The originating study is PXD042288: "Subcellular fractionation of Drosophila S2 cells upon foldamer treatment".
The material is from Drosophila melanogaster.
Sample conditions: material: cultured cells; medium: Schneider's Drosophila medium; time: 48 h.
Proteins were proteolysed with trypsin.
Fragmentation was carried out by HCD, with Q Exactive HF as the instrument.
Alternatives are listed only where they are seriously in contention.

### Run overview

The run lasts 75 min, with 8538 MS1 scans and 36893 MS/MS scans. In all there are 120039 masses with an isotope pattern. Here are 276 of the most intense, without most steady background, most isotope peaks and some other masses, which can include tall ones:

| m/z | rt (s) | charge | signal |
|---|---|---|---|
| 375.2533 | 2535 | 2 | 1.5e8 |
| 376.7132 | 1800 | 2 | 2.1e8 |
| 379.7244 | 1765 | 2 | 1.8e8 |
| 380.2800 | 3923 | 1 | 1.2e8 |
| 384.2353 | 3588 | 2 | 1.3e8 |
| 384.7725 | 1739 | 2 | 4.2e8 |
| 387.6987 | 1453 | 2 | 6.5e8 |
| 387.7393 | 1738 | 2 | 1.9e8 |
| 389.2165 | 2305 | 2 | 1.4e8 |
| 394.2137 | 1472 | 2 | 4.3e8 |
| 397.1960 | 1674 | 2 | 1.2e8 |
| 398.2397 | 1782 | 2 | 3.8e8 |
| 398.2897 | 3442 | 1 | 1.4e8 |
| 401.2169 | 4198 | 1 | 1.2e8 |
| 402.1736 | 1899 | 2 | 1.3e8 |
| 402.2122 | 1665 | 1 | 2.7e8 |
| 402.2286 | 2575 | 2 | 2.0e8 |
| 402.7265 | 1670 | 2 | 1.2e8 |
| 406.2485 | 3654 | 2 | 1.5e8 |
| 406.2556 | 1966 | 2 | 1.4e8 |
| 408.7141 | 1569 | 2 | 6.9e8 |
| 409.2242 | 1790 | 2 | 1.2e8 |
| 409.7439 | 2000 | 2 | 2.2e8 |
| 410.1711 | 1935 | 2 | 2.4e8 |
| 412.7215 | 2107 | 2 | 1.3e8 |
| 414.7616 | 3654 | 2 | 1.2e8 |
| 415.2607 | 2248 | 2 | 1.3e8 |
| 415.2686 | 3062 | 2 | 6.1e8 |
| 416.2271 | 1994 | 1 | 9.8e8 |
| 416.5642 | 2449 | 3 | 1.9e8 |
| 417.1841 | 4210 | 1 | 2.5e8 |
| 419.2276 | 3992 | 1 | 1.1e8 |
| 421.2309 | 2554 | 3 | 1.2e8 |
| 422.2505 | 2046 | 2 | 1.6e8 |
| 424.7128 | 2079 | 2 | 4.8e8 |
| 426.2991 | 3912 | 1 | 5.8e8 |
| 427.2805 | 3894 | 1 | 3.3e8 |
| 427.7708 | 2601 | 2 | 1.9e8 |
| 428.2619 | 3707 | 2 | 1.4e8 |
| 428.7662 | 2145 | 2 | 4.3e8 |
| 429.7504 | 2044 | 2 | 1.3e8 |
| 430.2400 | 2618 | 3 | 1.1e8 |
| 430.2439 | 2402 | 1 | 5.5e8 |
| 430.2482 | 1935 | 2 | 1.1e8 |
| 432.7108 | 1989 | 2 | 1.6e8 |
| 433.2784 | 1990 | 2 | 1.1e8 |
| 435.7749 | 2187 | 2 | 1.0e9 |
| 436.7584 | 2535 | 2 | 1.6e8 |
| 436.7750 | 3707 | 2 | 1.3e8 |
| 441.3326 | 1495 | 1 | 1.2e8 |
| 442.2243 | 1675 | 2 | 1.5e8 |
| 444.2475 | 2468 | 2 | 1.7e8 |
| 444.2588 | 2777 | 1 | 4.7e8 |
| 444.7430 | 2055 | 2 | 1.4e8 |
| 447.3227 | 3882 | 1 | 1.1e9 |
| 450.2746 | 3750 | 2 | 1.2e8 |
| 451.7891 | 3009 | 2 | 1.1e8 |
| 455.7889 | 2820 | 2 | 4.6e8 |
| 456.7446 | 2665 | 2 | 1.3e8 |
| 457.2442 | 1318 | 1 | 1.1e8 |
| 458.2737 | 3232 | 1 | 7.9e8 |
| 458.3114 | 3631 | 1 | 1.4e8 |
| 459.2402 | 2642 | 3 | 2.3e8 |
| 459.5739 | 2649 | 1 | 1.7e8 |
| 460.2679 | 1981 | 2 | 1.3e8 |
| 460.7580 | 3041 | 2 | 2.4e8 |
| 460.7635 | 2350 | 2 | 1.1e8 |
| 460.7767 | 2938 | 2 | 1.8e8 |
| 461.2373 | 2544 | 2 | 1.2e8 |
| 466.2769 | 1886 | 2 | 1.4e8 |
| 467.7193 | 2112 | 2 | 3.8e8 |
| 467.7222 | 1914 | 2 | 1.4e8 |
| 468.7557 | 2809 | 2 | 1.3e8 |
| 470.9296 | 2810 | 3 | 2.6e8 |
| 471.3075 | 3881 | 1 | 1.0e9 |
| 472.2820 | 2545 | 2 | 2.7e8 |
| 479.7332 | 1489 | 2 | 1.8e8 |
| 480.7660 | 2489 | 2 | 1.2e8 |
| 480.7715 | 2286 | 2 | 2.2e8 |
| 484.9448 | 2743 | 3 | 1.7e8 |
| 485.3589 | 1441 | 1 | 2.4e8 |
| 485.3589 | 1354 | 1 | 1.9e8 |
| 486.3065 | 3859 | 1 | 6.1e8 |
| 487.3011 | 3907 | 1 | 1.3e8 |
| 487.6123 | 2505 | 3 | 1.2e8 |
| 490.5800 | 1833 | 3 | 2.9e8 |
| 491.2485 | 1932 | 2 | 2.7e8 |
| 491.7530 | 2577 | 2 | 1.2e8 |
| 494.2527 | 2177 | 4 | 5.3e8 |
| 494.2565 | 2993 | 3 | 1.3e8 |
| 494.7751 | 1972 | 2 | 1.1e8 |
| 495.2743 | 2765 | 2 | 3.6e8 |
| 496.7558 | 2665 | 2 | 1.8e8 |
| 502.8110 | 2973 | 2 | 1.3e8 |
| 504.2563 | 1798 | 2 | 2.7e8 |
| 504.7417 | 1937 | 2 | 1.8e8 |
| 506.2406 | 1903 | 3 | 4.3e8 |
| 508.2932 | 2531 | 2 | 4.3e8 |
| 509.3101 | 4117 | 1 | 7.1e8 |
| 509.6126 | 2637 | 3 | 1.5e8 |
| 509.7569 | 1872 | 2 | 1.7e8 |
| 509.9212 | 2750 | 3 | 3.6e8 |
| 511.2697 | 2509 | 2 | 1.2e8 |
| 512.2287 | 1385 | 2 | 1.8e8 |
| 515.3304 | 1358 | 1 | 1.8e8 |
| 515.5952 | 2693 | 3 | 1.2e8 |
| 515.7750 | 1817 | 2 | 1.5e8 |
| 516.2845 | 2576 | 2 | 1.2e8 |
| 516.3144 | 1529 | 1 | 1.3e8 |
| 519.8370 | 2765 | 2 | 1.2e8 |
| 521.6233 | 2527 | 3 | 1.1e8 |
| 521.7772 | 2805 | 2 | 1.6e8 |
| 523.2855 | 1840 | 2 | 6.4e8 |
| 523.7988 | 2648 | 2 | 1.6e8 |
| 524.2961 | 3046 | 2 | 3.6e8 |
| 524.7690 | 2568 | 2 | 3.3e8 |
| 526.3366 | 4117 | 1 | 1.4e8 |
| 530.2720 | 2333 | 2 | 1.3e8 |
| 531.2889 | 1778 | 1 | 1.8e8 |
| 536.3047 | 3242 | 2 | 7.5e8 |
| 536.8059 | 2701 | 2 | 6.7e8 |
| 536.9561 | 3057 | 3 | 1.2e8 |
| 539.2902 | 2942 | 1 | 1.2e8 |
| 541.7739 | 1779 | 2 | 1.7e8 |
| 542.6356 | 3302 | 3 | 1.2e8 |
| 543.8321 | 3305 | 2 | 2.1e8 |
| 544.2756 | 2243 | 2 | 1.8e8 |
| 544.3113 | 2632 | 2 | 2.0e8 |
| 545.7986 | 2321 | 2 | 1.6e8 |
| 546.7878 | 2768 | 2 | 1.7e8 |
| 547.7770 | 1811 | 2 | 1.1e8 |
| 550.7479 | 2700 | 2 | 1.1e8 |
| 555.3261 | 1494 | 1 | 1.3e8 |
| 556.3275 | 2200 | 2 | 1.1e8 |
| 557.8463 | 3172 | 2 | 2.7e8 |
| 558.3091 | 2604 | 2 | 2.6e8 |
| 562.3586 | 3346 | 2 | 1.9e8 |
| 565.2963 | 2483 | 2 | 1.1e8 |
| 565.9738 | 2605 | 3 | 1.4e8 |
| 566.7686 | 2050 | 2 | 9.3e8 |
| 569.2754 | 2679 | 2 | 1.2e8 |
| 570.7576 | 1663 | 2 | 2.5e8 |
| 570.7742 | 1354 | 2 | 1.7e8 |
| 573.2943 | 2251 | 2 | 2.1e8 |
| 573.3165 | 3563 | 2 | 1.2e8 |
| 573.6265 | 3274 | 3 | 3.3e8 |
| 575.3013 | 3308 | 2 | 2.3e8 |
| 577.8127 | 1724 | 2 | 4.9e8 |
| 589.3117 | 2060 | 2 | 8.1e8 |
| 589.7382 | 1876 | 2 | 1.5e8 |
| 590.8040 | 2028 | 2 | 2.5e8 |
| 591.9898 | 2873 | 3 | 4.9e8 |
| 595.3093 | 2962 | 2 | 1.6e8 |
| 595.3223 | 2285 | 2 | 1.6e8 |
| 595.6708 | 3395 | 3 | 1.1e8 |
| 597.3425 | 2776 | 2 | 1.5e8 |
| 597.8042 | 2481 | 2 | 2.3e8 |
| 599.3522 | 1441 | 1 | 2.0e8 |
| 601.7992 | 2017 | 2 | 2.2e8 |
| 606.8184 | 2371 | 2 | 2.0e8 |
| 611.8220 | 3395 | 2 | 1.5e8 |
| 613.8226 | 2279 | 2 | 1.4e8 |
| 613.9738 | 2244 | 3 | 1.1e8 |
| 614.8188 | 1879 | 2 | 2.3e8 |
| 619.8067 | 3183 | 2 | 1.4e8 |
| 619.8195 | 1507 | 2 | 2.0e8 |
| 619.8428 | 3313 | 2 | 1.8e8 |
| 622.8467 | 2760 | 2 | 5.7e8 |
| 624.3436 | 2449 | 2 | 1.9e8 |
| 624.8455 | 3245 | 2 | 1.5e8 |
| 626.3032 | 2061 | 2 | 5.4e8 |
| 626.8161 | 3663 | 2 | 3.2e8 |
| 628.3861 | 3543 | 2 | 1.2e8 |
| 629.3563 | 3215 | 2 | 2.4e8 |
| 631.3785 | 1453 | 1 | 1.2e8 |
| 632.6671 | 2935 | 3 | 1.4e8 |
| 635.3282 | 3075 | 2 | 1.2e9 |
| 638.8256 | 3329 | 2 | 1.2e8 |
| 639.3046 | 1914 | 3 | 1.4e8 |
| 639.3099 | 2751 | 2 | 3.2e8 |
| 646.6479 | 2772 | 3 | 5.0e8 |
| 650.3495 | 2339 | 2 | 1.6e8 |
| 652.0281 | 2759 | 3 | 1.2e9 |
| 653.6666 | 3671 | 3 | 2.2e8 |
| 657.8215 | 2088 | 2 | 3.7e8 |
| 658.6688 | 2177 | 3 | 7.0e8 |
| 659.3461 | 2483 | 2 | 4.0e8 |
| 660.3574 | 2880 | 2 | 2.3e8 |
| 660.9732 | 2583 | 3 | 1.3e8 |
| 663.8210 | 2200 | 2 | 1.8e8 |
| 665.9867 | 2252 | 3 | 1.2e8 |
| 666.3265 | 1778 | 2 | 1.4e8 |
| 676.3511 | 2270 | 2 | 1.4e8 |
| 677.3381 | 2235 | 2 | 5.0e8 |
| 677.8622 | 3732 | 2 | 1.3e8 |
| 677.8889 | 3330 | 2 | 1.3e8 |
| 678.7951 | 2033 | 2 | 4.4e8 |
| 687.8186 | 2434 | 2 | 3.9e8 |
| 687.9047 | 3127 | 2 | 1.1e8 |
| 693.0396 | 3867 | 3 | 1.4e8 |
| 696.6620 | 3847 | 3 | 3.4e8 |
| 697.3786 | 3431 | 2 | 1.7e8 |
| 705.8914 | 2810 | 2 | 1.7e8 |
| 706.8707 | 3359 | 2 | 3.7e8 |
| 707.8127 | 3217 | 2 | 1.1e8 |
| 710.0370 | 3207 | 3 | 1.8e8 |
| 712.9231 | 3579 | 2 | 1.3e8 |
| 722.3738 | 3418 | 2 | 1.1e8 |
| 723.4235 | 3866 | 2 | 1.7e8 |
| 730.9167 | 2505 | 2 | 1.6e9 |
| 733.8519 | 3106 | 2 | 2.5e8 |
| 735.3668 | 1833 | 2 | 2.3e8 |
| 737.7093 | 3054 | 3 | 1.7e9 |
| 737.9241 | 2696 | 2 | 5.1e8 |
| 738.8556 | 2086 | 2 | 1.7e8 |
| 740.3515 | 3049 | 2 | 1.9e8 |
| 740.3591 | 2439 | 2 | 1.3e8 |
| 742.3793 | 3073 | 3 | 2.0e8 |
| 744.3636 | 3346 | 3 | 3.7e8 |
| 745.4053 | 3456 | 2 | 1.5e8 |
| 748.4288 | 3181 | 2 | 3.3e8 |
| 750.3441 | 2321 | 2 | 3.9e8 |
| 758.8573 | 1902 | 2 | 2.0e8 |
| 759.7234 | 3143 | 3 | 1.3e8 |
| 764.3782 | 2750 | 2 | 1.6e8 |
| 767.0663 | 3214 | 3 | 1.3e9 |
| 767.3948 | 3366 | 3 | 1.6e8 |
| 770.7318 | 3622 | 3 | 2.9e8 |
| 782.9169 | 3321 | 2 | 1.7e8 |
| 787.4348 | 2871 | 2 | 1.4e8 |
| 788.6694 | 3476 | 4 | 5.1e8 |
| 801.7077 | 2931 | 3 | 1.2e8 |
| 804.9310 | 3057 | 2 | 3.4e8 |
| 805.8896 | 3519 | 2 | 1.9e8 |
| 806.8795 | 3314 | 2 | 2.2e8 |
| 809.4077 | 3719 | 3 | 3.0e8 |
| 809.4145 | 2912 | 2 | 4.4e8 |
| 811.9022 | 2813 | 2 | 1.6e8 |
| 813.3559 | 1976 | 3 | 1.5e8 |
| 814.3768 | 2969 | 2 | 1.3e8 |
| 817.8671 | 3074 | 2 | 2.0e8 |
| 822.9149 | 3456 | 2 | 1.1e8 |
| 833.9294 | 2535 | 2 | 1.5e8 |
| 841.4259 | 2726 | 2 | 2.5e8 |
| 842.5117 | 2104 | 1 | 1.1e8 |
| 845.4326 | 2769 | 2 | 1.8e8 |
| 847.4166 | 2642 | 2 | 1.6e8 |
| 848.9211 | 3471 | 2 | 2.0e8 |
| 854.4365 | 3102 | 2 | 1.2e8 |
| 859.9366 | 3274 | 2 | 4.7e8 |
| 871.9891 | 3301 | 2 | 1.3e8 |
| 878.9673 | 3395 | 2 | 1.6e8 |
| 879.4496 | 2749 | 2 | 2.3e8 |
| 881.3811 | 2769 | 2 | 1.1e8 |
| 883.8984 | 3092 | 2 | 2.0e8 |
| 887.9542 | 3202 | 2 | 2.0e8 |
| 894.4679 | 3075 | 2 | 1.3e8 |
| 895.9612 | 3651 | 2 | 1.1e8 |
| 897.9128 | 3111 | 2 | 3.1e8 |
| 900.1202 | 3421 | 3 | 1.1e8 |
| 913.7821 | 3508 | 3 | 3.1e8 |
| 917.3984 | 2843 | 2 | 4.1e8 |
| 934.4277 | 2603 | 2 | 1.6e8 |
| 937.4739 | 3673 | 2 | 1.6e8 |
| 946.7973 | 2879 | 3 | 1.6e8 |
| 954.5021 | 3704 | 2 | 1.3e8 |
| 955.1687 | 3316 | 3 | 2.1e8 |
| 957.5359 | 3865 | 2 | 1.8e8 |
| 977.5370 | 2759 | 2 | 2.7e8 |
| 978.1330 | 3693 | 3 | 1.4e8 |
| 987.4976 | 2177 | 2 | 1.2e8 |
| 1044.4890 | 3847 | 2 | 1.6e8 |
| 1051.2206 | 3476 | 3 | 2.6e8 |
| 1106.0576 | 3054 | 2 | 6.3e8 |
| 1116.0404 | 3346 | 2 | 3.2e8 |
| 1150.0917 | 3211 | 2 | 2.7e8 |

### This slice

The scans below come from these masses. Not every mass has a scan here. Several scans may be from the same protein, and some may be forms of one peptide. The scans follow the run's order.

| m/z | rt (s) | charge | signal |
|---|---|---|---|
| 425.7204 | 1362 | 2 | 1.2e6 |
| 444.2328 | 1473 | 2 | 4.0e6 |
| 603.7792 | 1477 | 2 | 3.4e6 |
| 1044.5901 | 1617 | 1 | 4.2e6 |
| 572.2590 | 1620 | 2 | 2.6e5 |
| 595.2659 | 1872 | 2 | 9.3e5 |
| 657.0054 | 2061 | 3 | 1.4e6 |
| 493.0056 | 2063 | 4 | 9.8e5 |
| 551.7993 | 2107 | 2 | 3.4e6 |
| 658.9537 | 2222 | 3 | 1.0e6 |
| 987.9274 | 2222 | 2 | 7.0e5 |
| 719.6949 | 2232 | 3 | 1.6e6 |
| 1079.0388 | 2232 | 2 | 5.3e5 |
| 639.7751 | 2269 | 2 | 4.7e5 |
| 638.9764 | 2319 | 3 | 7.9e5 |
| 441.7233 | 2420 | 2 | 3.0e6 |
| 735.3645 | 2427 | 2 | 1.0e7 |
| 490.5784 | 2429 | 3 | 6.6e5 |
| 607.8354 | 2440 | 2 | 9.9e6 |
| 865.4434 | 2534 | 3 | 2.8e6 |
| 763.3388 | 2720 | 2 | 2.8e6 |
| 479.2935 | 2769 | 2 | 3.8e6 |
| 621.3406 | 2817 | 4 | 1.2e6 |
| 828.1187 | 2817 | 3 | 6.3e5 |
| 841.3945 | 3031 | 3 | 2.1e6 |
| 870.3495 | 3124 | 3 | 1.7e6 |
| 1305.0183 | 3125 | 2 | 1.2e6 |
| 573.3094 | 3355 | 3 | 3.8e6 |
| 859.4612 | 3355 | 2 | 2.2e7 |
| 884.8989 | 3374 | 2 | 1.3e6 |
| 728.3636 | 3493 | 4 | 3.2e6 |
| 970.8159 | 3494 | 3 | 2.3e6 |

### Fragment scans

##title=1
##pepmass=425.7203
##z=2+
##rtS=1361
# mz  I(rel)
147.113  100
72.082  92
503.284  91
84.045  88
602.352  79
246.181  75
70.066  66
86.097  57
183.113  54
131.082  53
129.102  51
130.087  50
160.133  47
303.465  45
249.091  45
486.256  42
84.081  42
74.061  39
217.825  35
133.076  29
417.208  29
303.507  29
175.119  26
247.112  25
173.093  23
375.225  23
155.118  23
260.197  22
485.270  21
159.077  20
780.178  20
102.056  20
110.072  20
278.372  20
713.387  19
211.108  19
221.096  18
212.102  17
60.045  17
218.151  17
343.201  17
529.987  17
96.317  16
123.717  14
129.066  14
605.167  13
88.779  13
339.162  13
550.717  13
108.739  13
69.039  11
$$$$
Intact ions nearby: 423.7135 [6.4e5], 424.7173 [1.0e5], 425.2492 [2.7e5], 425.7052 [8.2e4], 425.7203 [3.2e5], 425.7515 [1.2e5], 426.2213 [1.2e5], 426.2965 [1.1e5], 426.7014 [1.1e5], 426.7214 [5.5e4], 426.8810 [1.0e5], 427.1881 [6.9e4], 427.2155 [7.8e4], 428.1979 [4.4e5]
Matches:
- M(ox)TVQEVK 99%
Protein: LP13643p (casp-RB, F0JAP4)
Peak labels:
147.113,y1
246.181,y2
375.225,y3
503.284,y4
602.352,y5
249.091,b2
129.102,y1-H2O
130.087,y1-NH3
485.270,y4-H2O
486.256,y4-NH3
343.201,y6-H2O++
221.096,a2
417.208,prec-NH3++
72.082,V immonium
74.061,T immonium
84.045,E-H2O immonium
84.081,K-NH3 immonium
102.056,E immonium

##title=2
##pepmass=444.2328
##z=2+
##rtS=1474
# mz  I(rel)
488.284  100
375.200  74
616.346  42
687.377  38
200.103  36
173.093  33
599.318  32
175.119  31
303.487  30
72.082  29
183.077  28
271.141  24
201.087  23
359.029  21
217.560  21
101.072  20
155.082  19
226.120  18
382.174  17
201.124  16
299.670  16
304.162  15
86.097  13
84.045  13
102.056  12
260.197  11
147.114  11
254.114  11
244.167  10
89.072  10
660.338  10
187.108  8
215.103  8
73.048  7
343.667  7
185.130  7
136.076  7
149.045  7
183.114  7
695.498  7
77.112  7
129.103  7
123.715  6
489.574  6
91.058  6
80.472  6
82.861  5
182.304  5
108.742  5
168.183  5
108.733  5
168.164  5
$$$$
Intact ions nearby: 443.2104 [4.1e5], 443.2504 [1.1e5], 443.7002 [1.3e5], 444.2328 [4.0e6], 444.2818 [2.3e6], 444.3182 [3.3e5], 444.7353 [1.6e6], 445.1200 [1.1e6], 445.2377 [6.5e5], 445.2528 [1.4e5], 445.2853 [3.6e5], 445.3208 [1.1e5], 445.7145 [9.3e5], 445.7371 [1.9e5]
Matches:
- EAAQLAER 99%
Protein: LP13643p (casp-RB, F0JAP4)
Peak labels:
175.119,y1
304.162,y2
375.200,y3
488.284,y4
616.346,y5
687.377,y6
201.087,b2
599.318,y5-NH3
299.670,y5-H2O++
183.077,b2-H2O
254.114,b3-H2O
382.174,b4-H2O
102.056,a1
173.093,a2
185.130,internal LA
200.103,internal AQ
271.141,internal AAQ
84.045,E-H2O immonium
86.097,L/I immonium
101.072,Q immonium

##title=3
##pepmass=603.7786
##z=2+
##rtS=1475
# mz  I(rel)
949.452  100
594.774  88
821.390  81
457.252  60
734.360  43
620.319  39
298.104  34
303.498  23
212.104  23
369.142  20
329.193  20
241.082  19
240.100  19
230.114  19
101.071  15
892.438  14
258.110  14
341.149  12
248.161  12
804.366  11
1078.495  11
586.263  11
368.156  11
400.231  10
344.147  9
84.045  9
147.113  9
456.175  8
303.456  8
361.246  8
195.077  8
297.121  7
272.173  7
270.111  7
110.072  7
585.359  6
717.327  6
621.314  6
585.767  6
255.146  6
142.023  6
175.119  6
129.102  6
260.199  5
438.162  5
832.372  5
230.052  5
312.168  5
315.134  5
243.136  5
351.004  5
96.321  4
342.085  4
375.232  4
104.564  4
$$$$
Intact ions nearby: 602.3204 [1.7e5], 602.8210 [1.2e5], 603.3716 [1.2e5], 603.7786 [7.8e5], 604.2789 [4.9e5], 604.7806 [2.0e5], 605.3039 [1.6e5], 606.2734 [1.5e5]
Matches:
- QEGASNYGAGPR 99%
Protein: Heterogeneous nuclear ribonucleoprotein 27C (Hrb27C, P48809)
Peak labels:
175.119,y1
272.173,y2
329.193,y3
400.231,y4
457.252,y5
620.319,y6
734.360,y7
821.390,y8
892.438,y9
949.452,y10
1078.495,y11
258.110,b2
315.134,b3
255.146,y2-NH3
312.168,y3-NH3
717.327,y7-NH3
804.366,y8-NH3
240.100,b2-H2O
241.082,b2-NH3
297.121,b3-H2O
298.104,b3-NH3
368.156,b4-H2O
369.142,b4-NH3
456.175,b5-NH3
101.071,a1
230.114,a2
594.774,prec-H2O++
84.045,E-H2O immonium

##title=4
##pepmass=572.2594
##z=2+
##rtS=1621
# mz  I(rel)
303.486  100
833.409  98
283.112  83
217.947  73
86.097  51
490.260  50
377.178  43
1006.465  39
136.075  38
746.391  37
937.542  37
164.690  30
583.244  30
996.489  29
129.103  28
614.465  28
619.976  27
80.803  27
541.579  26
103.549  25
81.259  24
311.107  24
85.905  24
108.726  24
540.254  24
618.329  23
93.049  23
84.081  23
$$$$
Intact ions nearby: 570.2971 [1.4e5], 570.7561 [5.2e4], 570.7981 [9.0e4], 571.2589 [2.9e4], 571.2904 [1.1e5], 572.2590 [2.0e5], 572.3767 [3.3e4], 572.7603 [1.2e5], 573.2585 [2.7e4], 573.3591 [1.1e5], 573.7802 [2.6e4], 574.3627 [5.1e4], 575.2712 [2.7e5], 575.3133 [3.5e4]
Matches:
- M(ox)YSQQLSDR 99%
Protein: GH10162p (Sou, Q9W2N5)
Peak labels:
377.178,y3
490.260,y4
618.329,y5
746.391,y6
833.409,y7
996.489,y8
311.107,b2
283.112,a2
86.097,L/I immonium
136.075,Y immonium

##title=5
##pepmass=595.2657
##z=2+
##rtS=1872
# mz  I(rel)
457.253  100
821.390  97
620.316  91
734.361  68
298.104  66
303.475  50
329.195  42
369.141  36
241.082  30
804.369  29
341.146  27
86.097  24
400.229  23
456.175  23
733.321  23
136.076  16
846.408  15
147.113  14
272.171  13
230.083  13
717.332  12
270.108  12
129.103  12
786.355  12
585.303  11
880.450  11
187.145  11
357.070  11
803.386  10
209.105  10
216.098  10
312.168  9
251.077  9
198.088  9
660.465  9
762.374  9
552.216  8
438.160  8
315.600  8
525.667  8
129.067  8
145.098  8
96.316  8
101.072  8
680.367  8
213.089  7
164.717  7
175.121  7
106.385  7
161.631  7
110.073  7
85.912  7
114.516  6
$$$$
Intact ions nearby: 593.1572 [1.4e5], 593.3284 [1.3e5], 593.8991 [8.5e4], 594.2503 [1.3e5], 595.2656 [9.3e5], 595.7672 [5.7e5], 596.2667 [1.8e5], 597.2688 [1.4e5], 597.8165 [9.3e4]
Against scan 3, this peptide measures about 17.03 Da lighter. Recurring here: that scan's y1, y2, y3, y4, y5, y6, y7 and y8. Moved by the same mass: that scan's b2 to 241.082, b3 to 298.104.
Matches:
- (pyro)-QEGASNYGAGPR 99%
Protein: Heterogeneous nuclear ribonucleoprotein 27C (Hrb27C, P48809)
Peak labels:
175.121,y1
272.171,y2
329.195,y3
400.229,y4
457.253,y5
620.316,y6
734.361,y7
821.390,y8
241.082,b2
298.104,b3
369.141,b4
456.175,b5
312.168,y3-NH3
717.332,y7-NH3
803.386,y8-H2O
804.369,y8-NH3
438.160,b5-H2O
213.089,a2
270.108,a3
341.146,a4
129.067,internal GA
198.088,internal GAS-H2O
216.098,internal GAS
101.072,Q immonium
136.076,Y immonium

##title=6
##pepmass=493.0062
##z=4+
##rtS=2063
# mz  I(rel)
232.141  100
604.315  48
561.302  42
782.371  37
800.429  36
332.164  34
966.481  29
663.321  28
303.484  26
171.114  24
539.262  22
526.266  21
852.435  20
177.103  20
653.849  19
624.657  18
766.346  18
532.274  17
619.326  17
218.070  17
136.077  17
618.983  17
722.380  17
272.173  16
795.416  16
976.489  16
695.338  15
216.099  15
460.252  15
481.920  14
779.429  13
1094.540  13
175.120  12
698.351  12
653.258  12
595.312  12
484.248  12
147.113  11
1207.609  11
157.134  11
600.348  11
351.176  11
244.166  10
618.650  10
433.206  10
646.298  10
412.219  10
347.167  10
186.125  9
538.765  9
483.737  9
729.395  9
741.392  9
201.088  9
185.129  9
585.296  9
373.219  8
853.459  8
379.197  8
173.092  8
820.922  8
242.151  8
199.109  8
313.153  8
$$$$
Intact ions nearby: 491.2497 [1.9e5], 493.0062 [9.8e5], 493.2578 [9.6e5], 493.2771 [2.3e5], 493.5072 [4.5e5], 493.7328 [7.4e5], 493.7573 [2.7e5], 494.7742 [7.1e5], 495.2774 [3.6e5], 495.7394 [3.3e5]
Matches:
- PTNVNHVLQNGPHTLDGR 99%
Protein: Heterogeneous nuclear ribonucleoprotein 27C (Hrb27C, P48809)
Peak labels:
175.120,y1
232.141,y2
347.167,y3
460.252,y4
561.302,y5
698.351,y6
795.416,y7
852.435,y8
966.481,y9
483.737,y9++
1094.540,y10
1207.609,y11
604.315,y11++
653.849,y12++
722.380,y13++
481.920,y13+++
624.657,y17+++
199.109,b2
313.153,b3
412.219,b4
526.266,b5
663.321,b6
332.164,b6++
538.765,y10-H2O++
539.262,y10-NH3++
595.312,y11-H2O++
646.298,b6-NH3
171.114,a2
216.099,internal TN
242.151,internal LQ
351.176,internal VNH

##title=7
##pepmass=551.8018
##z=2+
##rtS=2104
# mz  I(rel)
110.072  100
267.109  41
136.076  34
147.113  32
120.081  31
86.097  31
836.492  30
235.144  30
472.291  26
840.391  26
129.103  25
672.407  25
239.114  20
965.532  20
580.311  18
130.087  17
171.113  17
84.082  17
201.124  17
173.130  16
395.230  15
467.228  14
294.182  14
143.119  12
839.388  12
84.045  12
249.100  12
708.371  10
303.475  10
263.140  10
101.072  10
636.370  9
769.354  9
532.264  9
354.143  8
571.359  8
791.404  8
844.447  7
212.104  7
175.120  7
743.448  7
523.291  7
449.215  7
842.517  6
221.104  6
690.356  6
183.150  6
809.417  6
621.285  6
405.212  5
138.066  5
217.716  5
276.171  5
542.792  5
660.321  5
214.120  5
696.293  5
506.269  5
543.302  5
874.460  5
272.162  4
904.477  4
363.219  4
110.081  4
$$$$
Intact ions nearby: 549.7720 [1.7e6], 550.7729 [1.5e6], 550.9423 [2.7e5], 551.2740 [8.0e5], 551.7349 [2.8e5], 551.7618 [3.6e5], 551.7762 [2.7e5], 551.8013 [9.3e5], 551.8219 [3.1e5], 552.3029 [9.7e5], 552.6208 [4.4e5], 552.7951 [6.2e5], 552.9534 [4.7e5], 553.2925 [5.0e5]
Matches:
- HESIIQTFK 90%
Protein: LP13643p (casp-RB, F0JAP4)
Peak labels:
147.113,y1
294.182,y2
395.230,y3
523.291,y4
636.370,y5
836.492,y7
965.532,y8
267.109,b2
354.143,b3
467.228,b4
580.311,b5
708.371,b6
809.417,b7
405.212,b7++
129.103,y1-H2O
130.087,y1-NH3
276.171,y2-H2O
249.100,b2-H2O
449.215,b4-H2O
690.356,b6-H2O
791.404,b7-H2O
239.114,a2
542.792,prec-H2O++
173.130,internal SI-CO
201.124,internal SI
84.045,E-H2O immonium
84.082,K-NH3 immonium
86.097,L/I immonium
101.072,Q immonium
110.072,H immonium
120.081,F immonium

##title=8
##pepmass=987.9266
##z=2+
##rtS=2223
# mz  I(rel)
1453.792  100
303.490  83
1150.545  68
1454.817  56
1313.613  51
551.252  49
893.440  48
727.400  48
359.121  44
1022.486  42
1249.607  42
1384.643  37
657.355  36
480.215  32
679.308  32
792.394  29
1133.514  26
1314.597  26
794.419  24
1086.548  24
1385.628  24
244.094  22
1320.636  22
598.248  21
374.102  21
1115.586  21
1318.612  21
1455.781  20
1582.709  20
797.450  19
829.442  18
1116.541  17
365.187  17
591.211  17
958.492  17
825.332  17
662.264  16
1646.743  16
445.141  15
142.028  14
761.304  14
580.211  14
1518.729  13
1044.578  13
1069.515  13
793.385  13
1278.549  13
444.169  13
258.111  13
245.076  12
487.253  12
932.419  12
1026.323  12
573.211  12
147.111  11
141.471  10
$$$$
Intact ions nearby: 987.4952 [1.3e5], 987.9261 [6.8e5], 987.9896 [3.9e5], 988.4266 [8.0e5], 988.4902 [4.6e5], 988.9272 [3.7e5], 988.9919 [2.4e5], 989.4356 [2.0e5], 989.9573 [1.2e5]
Matches:
- AEQDM(ox)AYQETLQADM(ox)AK 99%
Protein: LP13643p (casp-RB, F0JAP4)
Peak labels:
147.111,y1
365.187,y3
480.215,y4
551.252,y5
679.308,y6
792.394,y7
893.440,y8
1022.486,y9
1150.545,y10
1313.613,y11
1384.643,y12
444.169,b4
591.211,b5
487.253,y5-CH4SO
829.442,y8-CH4SO
958.492,y9-CH4SO
1086.548,y10-CH4SO
1133.514,y10-NH3
1249.607,y11-CH4SO
1582.709,y14-CH4SO
598.248,b6-CH4SO
1278.549,b11-H2O

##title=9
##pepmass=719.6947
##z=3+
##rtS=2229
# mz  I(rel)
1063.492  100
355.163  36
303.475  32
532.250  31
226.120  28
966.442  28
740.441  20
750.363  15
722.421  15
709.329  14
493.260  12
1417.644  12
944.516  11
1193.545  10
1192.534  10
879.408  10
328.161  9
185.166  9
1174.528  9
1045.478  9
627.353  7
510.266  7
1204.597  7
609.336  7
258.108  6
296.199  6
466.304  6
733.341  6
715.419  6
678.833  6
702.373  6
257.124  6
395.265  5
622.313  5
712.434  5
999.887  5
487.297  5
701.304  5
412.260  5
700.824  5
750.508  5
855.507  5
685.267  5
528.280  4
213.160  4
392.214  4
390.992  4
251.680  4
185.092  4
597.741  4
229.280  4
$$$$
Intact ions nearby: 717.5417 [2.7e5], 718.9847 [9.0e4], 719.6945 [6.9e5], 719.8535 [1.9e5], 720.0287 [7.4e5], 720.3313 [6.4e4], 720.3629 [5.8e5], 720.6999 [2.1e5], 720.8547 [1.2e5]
Matches:
- LVAQQSLPQEPSEQETGTSK 99%
Protein: LP13643p (casp-RB, F0JAP4)
Peak labels:
392.214,y4
493.260,y5
622.313,y6
750.363,y7
879.408,y8
966.442,y9
1063.492,y10
532.250,y10++
1192.534,y11
1417.644,y13
709.329,y13++
213.160,b2
412.260,b4
627.353,b6
740.441,b7
733.341,y7-NH3
1045.478,y10-H2O
1174.528,y11-H2O
700.824,y13-NH3++
609.336,b6-H2O
722.421,b7-H2O
185.166,a2
712.434,a7
185.092,internal PS
226.120,internal PQ
257.124,internal QQ
258.108,internal QE
328.161,internal AQQ
355.163,internal PQE
1193.545,y11 M+1

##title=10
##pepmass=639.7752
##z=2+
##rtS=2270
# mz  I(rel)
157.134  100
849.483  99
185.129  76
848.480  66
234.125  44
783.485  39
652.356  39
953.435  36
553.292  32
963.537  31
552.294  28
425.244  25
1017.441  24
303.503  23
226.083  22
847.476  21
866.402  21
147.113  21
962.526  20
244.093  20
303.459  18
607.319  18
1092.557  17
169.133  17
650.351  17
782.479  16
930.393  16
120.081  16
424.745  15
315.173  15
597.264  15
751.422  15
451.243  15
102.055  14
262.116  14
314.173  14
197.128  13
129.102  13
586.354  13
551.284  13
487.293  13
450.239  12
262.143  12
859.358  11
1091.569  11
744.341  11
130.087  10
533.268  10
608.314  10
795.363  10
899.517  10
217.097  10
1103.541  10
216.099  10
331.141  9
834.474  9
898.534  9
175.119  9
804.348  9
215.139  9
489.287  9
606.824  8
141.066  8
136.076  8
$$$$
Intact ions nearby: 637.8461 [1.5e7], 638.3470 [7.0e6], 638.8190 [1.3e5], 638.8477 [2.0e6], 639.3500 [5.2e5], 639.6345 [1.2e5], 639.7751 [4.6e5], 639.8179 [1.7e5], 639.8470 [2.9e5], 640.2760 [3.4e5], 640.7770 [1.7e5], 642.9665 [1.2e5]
Matches:
- NFSADFSSTM(ox)R 90%
Protein: GH10162p (Sou, Q9W2N5)
Peak labels:
175.119,y1
597.264,y5
744.341,y6
859.358,y7
930.393,y8
1017.441,y9
262.116,b2
533.268,y5-CH4SO
795.363,y7-CH4SO
866.402,y8-CH4SO
331.141,b3-H2O
234.125,a2
120.081,F immonium

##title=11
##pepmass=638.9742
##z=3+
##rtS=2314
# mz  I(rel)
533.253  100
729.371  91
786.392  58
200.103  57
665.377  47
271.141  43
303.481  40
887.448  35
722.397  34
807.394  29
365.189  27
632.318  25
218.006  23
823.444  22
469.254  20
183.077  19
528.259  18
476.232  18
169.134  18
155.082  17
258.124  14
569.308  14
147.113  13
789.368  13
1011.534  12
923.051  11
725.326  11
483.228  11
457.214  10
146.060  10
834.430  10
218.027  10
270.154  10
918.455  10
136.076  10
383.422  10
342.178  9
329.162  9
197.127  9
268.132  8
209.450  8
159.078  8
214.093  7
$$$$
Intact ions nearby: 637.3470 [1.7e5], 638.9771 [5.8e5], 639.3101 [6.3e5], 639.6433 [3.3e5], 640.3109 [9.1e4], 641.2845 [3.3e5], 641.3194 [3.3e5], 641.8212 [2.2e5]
Matches:
- AQAWATGGPSTTGPVGGM(ox)PR 99%
Protein: Heterogeneous nuclear ribonucleoprotein 27C (Hrb27C, P48809)
Peak labels:
476.232,y4
533.253,y5
632.318,y6
729.371,y7
365.189,y7++
786.392,y8
887.448,y9
200.103,b2
271.141,b3
457.214,b4
528.259,b5
469.254,y5-CH4SO
665.377,y7-CH4SO
722.397,y8-CH4SO
823.444,y9-CH4SO
183.077,b2-NH3
725.326,b8-H2O
155.082,internal GP
159.078,internal TG
169.134,internal PV-CO
197.127,internal PV
258.124,internal AW
329.162,internal AWA

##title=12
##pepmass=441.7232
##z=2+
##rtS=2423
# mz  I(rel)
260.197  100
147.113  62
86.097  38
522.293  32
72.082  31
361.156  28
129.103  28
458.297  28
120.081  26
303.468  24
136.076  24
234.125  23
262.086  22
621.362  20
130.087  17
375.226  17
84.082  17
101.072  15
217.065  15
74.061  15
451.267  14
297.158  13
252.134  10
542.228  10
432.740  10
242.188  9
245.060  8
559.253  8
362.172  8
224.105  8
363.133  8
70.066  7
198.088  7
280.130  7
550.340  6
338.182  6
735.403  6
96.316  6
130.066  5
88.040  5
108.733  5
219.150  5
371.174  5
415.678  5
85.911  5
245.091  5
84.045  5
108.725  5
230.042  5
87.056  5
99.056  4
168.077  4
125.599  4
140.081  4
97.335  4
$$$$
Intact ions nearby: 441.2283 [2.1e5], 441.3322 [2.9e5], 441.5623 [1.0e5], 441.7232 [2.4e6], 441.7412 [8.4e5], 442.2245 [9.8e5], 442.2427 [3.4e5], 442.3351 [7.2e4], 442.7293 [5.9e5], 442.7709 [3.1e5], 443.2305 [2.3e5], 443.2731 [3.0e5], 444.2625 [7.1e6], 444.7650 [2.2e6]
Matches:
- M(ox)NVFDIK 99%
Protein: LP13643p (casp-RB, F0JAP4)
Peak labels:
147.113,y1
260.197,y2
375.226,y3
522.293,y4
621.362,y5
735.403,y6
262.086,b2
361.156,b3
129.103,y1-H2O
130.087,y1-NH3
242.188,y2-H2O
198.088,b2-CH4SO
245.060,b2-NH3
297.158,b3-CH4SO
559.253,b5-CH4SO
362.172,internal VFD
72.082,V immonium
84.082,K-NH3 immonium
86.097,L/I immonium
87.056,N immonium
88.040,D immonium
120.081,F immonium

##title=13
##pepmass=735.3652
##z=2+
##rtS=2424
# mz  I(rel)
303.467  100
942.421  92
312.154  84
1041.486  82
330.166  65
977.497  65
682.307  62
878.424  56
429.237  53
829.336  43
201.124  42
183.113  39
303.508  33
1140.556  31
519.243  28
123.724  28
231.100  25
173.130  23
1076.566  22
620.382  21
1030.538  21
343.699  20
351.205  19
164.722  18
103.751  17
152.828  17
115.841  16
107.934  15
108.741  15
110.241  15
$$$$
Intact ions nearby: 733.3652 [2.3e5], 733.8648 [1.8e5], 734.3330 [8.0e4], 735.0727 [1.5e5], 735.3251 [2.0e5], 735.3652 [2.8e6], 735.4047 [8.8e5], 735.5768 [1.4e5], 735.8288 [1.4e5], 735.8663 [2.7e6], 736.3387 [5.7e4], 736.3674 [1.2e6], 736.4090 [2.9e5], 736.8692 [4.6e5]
Matches:
- VTEVVIM(ox)YDQEK 99%
Protein: Heterogeneous nuclear ribonucleoprotein 27C (Hrb27C, P48809)
Peak labels:
519.243,y4
682.307,y5
829.336,y6
942.421,y7
1041.486,y8
1140.556,y9
201.124,b2
330.166,b3
429.237,b4
878.424,y7-CH4SO
977.497,y8-CH4SO
1076.566,y9-CH4SO
183.113,b2-H2O
312.154,b3-H2O
173.130,a2

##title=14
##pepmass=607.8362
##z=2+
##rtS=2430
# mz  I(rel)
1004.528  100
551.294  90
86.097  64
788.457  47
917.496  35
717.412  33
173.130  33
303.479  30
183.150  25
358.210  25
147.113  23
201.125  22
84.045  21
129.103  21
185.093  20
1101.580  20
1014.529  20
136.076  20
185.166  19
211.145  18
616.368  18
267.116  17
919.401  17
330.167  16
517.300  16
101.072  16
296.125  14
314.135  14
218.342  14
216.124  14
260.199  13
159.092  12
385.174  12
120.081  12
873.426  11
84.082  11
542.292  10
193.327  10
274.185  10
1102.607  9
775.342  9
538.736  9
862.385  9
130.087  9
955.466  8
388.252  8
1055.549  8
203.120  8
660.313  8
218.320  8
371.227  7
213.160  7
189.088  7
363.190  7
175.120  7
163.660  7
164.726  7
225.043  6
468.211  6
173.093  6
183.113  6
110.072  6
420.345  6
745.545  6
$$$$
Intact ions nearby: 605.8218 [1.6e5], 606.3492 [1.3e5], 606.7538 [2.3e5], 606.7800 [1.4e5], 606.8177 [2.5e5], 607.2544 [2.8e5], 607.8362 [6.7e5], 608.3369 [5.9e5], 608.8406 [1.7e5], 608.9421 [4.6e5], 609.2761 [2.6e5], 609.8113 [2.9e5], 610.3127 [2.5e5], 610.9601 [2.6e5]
Matches:
- LPSEATVEQLK 99%
Protein: LP13643p (casp-RB, F0JAP4)
Peak labels:
147.113,y1
260.199,y2
388.252,y3
517.300,y4
616.368,y5
717.412,y6
788.457,y7
917.496,y8
1004.528,y9
1101.580,y10
551.294,y10++
211.145,b2
955.466,b9
129.103,y1-H2O
130.087,y1-NH3
371.227,y3-NH3
542.292,y10-H2O++
183.150,a2
173.093,internal AT
173.130,internal TV-CO
183.113,internal TV-H2O
185.093,internal PS
201.125,internal TV
296.125,internal PSE-H2O
314.135,internal PSE
330.167,internal TVE
385.174,internal PSEA
84.045,E-H2O immonium
84.082,K-NH3 immonium
86.097,L/I immonium
101.072,Q immonium

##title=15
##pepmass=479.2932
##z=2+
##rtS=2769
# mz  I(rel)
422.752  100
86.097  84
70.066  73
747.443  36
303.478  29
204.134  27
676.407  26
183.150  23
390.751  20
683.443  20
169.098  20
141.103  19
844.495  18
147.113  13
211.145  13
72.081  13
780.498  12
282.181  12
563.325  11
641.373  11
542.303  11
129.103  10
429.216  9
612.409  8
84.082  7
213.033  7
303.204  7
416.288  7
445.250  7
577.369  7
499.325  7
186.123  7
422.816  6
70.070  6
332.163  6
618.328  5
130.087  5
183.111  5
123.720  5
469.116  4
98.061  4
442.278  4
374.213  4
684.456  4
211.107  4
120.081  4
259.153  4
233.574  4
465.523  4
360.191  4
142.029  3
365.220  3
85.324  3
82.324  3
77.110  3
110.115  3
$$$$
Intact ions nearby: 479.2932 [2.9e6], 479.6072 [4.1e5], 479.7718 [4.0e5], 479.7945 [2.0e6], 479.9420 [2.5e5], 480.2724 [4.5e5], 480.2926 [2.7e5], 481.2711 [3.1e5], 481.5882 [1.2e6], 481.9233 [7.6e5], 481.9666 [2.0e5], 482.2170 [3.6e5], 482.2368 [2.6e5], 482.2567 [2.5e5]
Matches:
- LPAIM(ox)LVGK 99%
Protein: LP13643p (casp-RB, F0JAP4)
Peak labels:
147.113,y1
204.134,y2
303.204,y3
416.288,y4
563.325,y5
676.407,y6
747.443,y7
844.495,y8
422.752,y8++
211.145,b2
282.181,b3
542.303,b5
129.103,y1-H2O
130.087,y1-NH3
186.123,y2-H2O
499.325,y5-CH4SO
612.409,y6-CH4SO
683.443,y7-CH4SO
780.498,y8-CH4SO
390.751,y8-CH4SO++
183.150,a2
141.103,internal PA-CO
169.098,internal PA
332.163,internal AIM(ox)
374.213,internal IM(ox)L
429.216,internal PAIM(ox)
445.250,internal AIM(ox)L
641.373,internal PAIM(ox)LV
70.066,P immonium
72.081,V immonium
84.082,K-NH3 immonium
86.097,L/I immonium

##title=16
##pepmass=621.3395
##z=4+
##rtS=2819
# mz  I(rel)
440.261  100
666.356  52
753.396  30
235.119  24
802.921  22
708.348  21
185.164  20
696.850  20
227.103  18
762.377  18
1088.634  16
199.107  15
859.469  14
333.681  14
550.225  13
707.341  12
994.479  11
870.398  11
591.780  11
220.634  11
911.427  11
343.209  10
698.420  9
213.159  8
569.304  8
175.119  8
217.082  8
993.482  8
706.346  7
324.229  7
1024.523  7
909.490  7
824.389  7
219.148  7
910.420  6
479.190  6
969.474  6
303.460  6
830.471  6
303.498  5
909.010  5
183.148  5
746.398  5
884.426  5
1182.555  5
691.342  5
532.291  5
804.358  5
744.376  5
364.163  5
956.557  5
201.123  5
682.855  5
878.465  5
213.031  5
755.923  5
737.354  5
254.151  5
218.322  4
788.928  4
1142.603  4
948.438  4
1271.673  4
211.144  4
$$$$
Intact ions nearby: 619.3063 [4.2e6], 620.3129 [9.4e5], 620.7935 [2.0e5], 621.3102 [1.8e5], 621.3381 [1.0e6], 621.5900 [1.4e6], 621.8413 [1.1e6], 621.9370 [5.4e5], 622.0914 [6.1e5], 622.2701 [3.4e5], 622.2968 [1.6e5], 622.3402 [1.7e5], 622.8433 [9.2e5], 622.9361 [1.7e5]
Matches:
- VIPHEDAPLTSPHPILVPEPPAR 99%
Protein: LP13643p (casp-RB, F0JAP4)
Peak labels:
175.119,y1
343.209,y3
440.261,y4
220.634,y4++
569.304,y5
666.356,y6
333.681,y6++
1088.634,y10
755.923,y14++
213.159,b2
691.342,b6
762.377,b7
802.921,b15++
859.469,b16++
909.010,b17++
746.398,b21+++
744.376,b7-H2O
185.164,a2
183.148,internal IP-CO
199.107,internal PE-CO
211.144,internal IP
227.103,internal PE
235.119,internal PH
324.229,internal PIL
364.163,internal PHE
479.190,internal PHED
550.225,internal PHEDA

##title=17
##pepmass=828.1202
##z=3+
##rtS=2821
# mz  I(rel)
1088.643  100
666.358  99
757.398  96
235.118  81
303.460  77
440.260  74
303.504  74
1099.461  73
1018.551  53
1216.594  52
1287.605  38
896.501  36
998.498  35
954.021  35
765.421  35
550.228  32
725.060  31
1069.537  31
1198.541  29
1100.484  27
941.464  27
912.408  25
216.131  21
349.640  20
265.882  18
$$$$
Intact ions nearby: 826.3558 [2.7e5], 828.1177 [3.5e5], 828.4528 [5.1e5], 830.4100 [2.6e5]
Same neutral mass as scan 16, in a different charge state and at about the same time. Recurring here: that scan's y4, y6 and y10.
Matches:
- VIPHEDAPLTSPHPILVPEPPAR 90%
Protein: LP13643p (casp-RB, F0JAP4)
Peak labels:
440.260,y4
666.358,y6
765.421,y7
1088.643,y10
896.501,y17++
954.021,y18++
1018.551,y19++
757.398,y21+++
550.228,internal PHEDA

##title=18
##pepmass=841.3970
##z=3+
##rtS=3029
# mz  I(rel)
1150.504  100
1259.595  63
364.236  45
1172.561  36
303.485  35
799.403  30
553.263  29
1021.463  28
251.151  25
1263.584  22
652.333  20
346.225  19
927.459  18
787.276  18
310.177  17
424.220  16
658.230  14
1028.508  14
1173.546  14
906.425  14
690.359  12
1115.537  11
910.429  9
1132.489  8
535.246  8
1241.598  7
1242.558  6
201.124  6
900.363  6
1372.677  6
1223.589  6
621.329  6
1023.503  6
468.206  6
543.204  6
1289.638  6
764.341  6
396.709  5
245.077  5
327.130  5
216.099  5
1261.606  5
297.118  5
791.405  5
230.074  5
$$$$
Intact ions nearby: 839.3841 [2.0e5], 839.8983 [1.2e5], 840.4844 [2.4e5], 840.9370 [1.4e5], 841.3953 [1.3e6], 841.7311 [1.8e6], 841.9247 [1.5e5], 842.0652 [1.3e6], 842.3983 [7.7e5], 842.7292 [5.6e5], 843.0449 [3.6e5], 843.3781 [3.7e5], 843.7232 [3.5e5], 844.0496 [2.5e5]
Matches:
- HLIPNDTDDEISGSTQFVENYK 99%
Protein: LP13643p (casp-RB, F0JAP4)
Peak labels:
310.177,y2
424.220,y3
553.263,y4
652.333,y5
799.403,y6
927.459,y7
1028.508,y8
1115.537,y9
1172.561,y10
1259.595,y11
1372.677,y12
251.151,b2
364.236,b3
690.359,b6
791.405,b7
1021.463,b9
1150.504,b10
1263.584,b11
910.429,y7-NH3
1242.558,y11-NH3
346.225,b3-H2O
1132.489,b10-H2O
201.124,internal IS
245.077,internal DE
327.130,internal PND
543.204,internal PNDTD
658.230,internal PNDTDD

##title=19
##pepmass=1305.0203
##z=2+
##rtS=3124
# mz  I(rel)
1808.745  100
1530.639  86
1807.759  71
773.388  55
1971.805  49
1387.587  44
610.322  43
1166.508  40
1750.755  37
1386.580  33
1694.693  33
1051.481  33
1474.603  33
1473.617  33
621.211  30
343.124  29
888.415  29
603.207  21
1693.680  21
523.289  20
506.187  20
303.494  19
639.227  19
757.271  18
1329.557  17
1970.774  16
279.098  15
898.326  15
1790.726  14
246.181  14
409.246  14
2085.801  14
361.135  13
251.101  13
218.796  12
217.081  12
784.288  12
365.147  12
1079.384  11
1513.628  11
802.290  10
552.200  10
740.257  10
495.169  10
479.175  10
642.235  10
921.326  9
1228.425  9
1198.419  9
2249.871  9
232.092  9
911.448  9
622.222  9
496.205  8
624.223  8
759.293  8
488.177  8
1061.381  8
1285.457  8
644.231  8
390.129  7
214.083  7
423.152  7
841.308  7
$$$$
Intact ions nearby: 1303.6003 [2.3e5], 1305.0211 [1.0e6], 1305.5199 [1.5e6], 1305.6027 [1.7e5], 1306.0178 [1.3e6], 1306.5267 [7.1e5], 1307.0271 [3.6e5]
Matches:
- SGSEYDYGGYGSGYDYDYSNYVK 99%
Protein: Heterogeneous nuclear ribonucleoprotein 27C (Hrb27C, P48809)
Peak labels:
246.181,y2
409.246,y3
523.289,y4
610.322,y5
773.388,y6
888.415,y7
1051.481,y8
1166.508,y9
1329.557,y10
1386.580,y11
1473.617,y12
1530.639,y13
1693.680,y14
1750.755,y15
1807.759,y16
1970.774,y17
2085.801,y18
232.092,b3
361.135,b4
639.227,b6
802.290,b7
1079.384,b10
1513.628,y13-NH3
1790.726,y16-NH3
214.083,b3-H2O
343.124,b4-H2O
506.187,b5-H2O
621.211,b6-H2O
784.288,b7-H2O
841.308,b8-H2O
898.326,b9-H2O
1061.381,b10-H2O
217.081,internal SE
251.101,internal YS
279.098,internal YD
365.147,internal YSN
423.152,internal SGYD
495.169,internal SEYD
1387.587,y11 M+1
1694.693,y14 M+1

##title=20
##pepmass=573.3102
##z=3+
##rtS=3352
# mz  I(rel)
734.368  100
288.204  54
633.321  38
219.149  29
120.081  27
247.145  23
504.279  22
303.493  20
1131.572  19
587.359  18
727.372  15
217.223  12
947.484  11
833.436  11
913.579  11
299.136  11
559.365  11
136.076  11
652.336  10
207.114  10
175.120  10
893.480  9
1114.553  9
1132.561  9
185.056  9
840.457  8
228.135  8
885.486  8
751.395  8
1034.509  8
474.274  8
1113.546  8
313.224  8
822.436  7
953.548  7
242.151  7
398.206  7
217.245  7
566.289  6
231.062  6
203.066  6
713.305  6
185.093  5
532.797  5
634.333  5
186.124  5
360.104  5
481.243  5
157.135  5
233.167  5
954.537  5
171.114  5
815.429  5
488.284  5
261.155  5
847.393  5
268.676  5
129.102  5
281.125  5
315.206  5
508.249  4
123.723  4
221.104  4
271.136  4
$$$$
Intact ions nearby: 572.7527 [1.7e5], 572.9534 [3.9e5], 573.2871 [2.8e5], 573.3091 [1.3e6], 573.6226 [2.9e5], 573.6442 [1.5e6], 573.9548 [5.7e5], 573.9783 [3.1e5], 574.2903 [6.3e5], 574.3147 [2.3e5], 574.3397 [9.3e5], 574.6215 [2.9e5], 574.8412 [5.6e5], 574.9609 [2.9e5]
Matches:
- VFLGGLPSNVTETDLR 99%
Protein: Heterogeneous nuclear ribonucleoprotein 27C (Hrb27C, P48809)
Peak labels:
175.120,y1
288.204,y2
504.279,y4
633.321,y5
734.368,y6
833.436,y7
947.484,y8
1034.509,y9
1131.572,y10
566.289,y10++
247.145,b2
474.274,b5
587.359,b6
885.486,b9
815.429,y7-H2O
1113.546,y10-H2O
1114.553,y10-NH3
219.149,a2
559.365,a6
171.114,internal LG
185.093,internal PS
228.135,internal LGG
281.125,internal PSN-H2O
299.136,internal PSN
398.206,internal PSNV
120.081,F immonium

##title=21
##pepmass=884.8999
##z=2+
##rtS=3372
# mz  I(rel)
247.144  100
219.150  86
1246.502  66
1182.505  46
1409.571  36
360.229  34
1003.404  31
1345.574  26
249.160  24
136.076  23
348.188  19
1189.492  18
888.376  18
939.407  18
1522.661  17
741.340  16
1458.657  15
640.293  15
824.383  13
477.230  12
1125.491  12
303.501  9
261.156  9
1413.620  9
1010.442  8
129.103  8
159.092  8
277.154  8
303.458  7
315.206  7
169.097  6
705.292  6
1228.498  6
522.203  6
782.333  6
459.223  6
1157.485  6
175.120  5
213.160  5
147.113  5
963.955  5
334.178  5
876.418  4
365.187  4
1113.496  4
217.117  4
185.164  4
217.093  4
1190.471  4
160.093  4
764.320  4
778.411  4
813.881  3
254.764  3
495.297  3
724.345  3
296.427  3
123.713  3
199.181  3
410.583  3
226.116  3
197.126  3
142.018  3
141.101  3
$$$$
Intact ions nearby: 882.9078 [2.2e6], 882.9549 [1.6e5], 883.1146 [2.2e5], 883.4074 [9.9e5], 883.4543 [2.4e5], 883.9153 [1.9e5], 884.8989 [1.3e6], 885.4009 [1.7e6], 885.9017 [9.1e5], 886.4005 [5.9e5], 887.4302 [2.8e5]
Matches:
- FVLYGWDM(ox)TYESNK 99%
Protein: LP13643p (casp-RB, F0JAP4)
Peak labels:
147.113,y1
261.156,y2
348.188,y3
477.230,y4
640.293,y5
741.340,y6
888.376,y7
1003.404,y8
1189.492,y9
1246.502,y10
1409.571,y11
705.292,y11++
1522.661,y12
247.144,b2
360.229,b3
129.103,y1-H2O
459.223,y4-H2O
824.383,y7-CH4SO
939.407,y8-CH4SO
1125.491,y9-CH4SO
1182.505,y10-CH4SO
1228.498,y10-H2O
1345.574,y11-CH4SO
1458.657,y12-CH4SO
1010.442,b8-H2O
219.150,a2
185.164,internal VL-CO
213.160,internal VL
249.160,internal LY-CO
277.154,internal LY
334.178,internal LYG
522.203,internal YGWD
136.076,Y immonium
159.092,W immonium

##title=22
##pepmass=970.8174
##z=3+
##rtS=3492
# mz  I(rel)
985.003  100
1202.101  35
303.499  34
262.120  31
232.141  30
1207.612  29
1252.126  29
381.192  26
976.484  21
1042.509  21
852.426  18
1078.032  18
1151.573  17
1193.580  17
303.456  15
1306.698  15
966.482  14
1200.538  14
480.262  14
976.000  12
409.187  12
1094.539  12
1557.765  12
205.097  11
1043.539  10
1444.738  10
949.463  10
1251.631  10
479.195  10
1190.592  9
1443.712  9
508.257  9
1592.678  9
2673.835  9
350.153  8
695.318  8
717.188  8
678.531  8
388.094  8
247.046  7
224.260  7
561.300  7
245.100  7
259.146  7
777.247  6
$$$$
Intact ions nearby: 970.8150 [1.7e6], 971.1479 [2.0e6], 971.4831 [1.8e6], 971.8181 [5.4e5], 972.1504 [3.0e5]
Relative to scan 6, this peptide measures about 941.43 Da heavier. The peaks in common include that scan's y2, y5, y8, y9, y10 and y11.
Matches:
- GFGFVTFADPTNVNHVLQNGPHTLDGR 99%
Protein: Heterogeneous nuclear ribonucleoprotein 27C (Hrb27C, P48809)
Peak labels:
232.141,y2
561.300,y5
852.426,y8
966.482,y9
1094.539,y10
1207.612,y11
1306.698,y12
1557.765,y14
985.003,y18++
1042.509,y19++
1078.032,y20++
1151.573,y21++
1202.101,y22++
1251.631,y23++
205.097,b2
262.120,b3
409.187,b4
508.257,b5
949.463,y9-NH3
1190.592,y11-NH3
976.000,y18-H2O++
976.484,y18-NH3++
1193.580,y22-NH3++
381.192,a4
480.262,a5
1252.126,y23++ M+1

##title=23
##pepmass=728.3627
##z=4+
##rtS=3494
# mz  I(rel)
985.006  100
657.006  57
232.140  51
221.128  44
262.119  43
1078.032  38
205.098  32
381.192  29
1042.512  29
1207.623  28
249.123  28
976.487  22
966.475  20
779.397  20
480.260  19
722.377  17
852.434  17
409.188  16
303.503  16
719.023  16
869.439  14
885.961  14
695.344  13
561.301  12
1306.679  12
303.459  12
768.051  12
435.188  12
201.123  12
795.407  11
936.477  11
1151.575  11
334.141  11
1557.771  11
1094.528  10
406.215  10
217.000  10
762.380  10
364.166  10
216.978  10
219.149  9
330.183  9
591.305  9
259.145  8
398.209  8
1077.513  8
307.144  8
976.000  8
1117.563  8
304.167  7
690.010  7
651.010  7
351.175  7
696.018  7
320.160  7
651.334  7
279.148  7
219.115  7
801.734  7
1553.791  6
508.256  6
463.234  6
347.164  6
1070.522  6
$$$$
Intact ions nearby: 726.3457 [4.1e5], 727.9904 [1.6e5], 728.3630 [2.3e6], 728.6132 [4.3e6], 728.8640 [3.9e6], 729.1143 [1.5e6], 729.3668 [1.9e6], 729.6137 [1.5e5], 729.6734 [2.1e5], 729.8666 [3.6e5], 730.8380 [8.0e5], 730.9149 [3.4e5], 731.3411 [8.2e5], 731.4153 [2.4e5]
The same neutral mass as scan 22, in a different charge state and at about the same time. The peaks in common include scan 22's y10, y11, y12, y14, y18++, y19++, y20++ and y21++.
Matches:
- GFGFVTFADPTNVNHVLQNGPHTLDGR 99%
Protein: Heterogeneous nuclear ribonucleoprotein 27C (Hrb27C, P48809)
Peak labels:
232.140,y2
347.164,y3
561.301,y5
795.407,y7
398.209,y7++
852.434,y8
966.475,y9
1094.528,y10
1207.623,y11
1306.679,y12
722.377,y13++
1557.771,y14
779.397,y14++
885.961,y16++
936.477,y17++
985.006,y18++
657.006,y18+++
1042.512,y19++
695.344,y19+++
1078.032,y20++
719.023,y20+++
1151.575,y21++
768.051,y21+++
801.734,y22+++
205.098,b2
262.119,b3
409.188,b4
508.256,b5
1077.513,y10-NH3
976.000,y18-H2O++
976.487,y18-NH3++
381.192,a4
480.260,a5
201.123,internal VT
219.115,internal FA
221.128,internal TF-CO
249.123,internal TF
304.167,internal GFV
320.160,internal TFA
334.141,internal FAD
351.175,internal VNH
435.188,internal TFAD

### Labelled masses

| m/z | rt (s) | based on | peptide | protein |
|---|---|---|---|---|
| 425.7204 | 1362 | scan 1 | M(ox)TVQEVK | casp-RB |
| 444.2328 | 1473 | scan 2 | EAAQLAER | casp-RB |
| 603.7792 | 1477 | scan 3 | QEGASNYGAGPR | Hrb27C |
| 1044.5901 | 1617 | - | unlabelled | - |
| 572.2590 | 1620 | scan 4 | M(ox)YSQQLSDR | Sou |
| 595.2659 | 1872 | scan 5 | (pyro)-QEGASNYGAGPR | Hrb27C |
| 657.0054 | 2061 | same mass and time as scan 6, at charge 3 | PTNVNHVLQNGPHTLDGR | Hrb27C |
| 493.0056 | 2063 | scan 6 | PTNVNHVLQNGPHTLDGR | Hrb27C |
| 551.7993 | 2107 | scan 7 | HESIIQTFK | casp-RB |
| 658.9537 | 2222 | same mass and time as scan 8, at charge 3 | AEQDM(ox)AYQETLQADM(ox)AK | casp-RB |
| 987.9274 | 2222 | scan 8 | AEQDM(ox)AYQETLQADM(ox)AK | casp-RB |
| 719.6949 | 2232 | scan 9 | LVAQQSLPQEPSEQETGTSK | casp-RB |
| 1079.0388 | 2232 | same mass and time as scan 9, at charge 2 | LVAQQSLPQEPSEQETGTSK | casp-RB |
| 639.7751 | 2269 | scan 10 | NFSADFSSTM(ox)R | Sou |
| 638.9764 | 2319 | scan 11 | AQAWATGGPSTTGPVGGM(ox)PR | Hrb27C |
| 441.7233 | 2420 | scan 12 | M(ox)NVFDIK | casp-RB |
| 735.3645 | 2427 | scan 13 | VTEVVIM(ox)YDQEK | Hrb27C |
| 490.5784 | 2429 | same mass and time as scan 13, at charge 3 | VTEVVIM(ox)YDQEK | Hrb27C |
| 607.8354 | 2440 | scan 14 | LPSEATVEQLK | casp-RB |
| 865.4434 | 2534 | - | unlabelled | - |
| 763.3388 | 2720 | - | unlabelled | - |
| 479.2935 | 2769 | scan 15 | LPAIM(ox)LVGK | casp-RB |
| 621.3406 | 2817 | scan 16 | VIPHEDAPLTSPHPILVPEPPAR | casp-RB |
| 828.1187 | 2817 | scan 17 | VIPHEDAPLTSPHPILVPEPPAR | casp-RB |
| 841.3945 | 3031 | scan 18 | HLIPNDTDDEISGSTQFVENYK | casp-RB |
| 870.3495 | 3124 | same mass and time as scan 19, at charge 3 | SGSEYDYGGYGSGYDYDYSNYVK | Hrb27C |
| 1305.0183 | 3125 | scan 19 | SGSEYDYGGYGSGYDYDYSNYVK | Hrb27C |
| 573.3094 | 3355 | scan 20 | VFLGGLPSNVTETDLR | Hrb27C |
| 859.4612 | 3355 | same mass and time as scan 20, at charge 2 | VFLGGLPSNVTETDLR | Hrb27C |
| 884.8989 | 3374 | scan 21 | FVLYGWDM(ox)TYESNK | casp-RB |
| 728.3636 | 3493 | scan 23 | GFGFVTFADPTNVNHVLQNGPHTLDGR | Hrb27C |
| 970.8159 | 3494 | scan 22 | GFGFVTFADPTNVNHVLQNGPHTLDGR | Hrb27C |

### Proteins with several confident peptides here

- Scans 1, 2, 7, 8, 9, 12, 14, 15, 16, 17, 18 and 21: 11 peptides of LP13643p (casp-RB, F0JAP4). These scans cover residues 58-80, 167-177, 268-281, 372-393, 448-456, 459-472, 499-507, 563-579, 587-594 and 613-632 of its 706 residues.
- Scans 3, 5, 6, 11, 13, 19, 20, 22 and 23: 7 peptides of Heterogeneous nuclear ribonucleoprotein 27C (Hrb27C, P48809). These scans cover residues 49-75, 98-113, 122-133, 339-358 and 368-402 of its 421 residues.
- Scans 4 and 10: 2 peptides of GH10162p (Sou, Q9W2N5). These scans cover residues 130-140 and 218-226 of its 432 residues.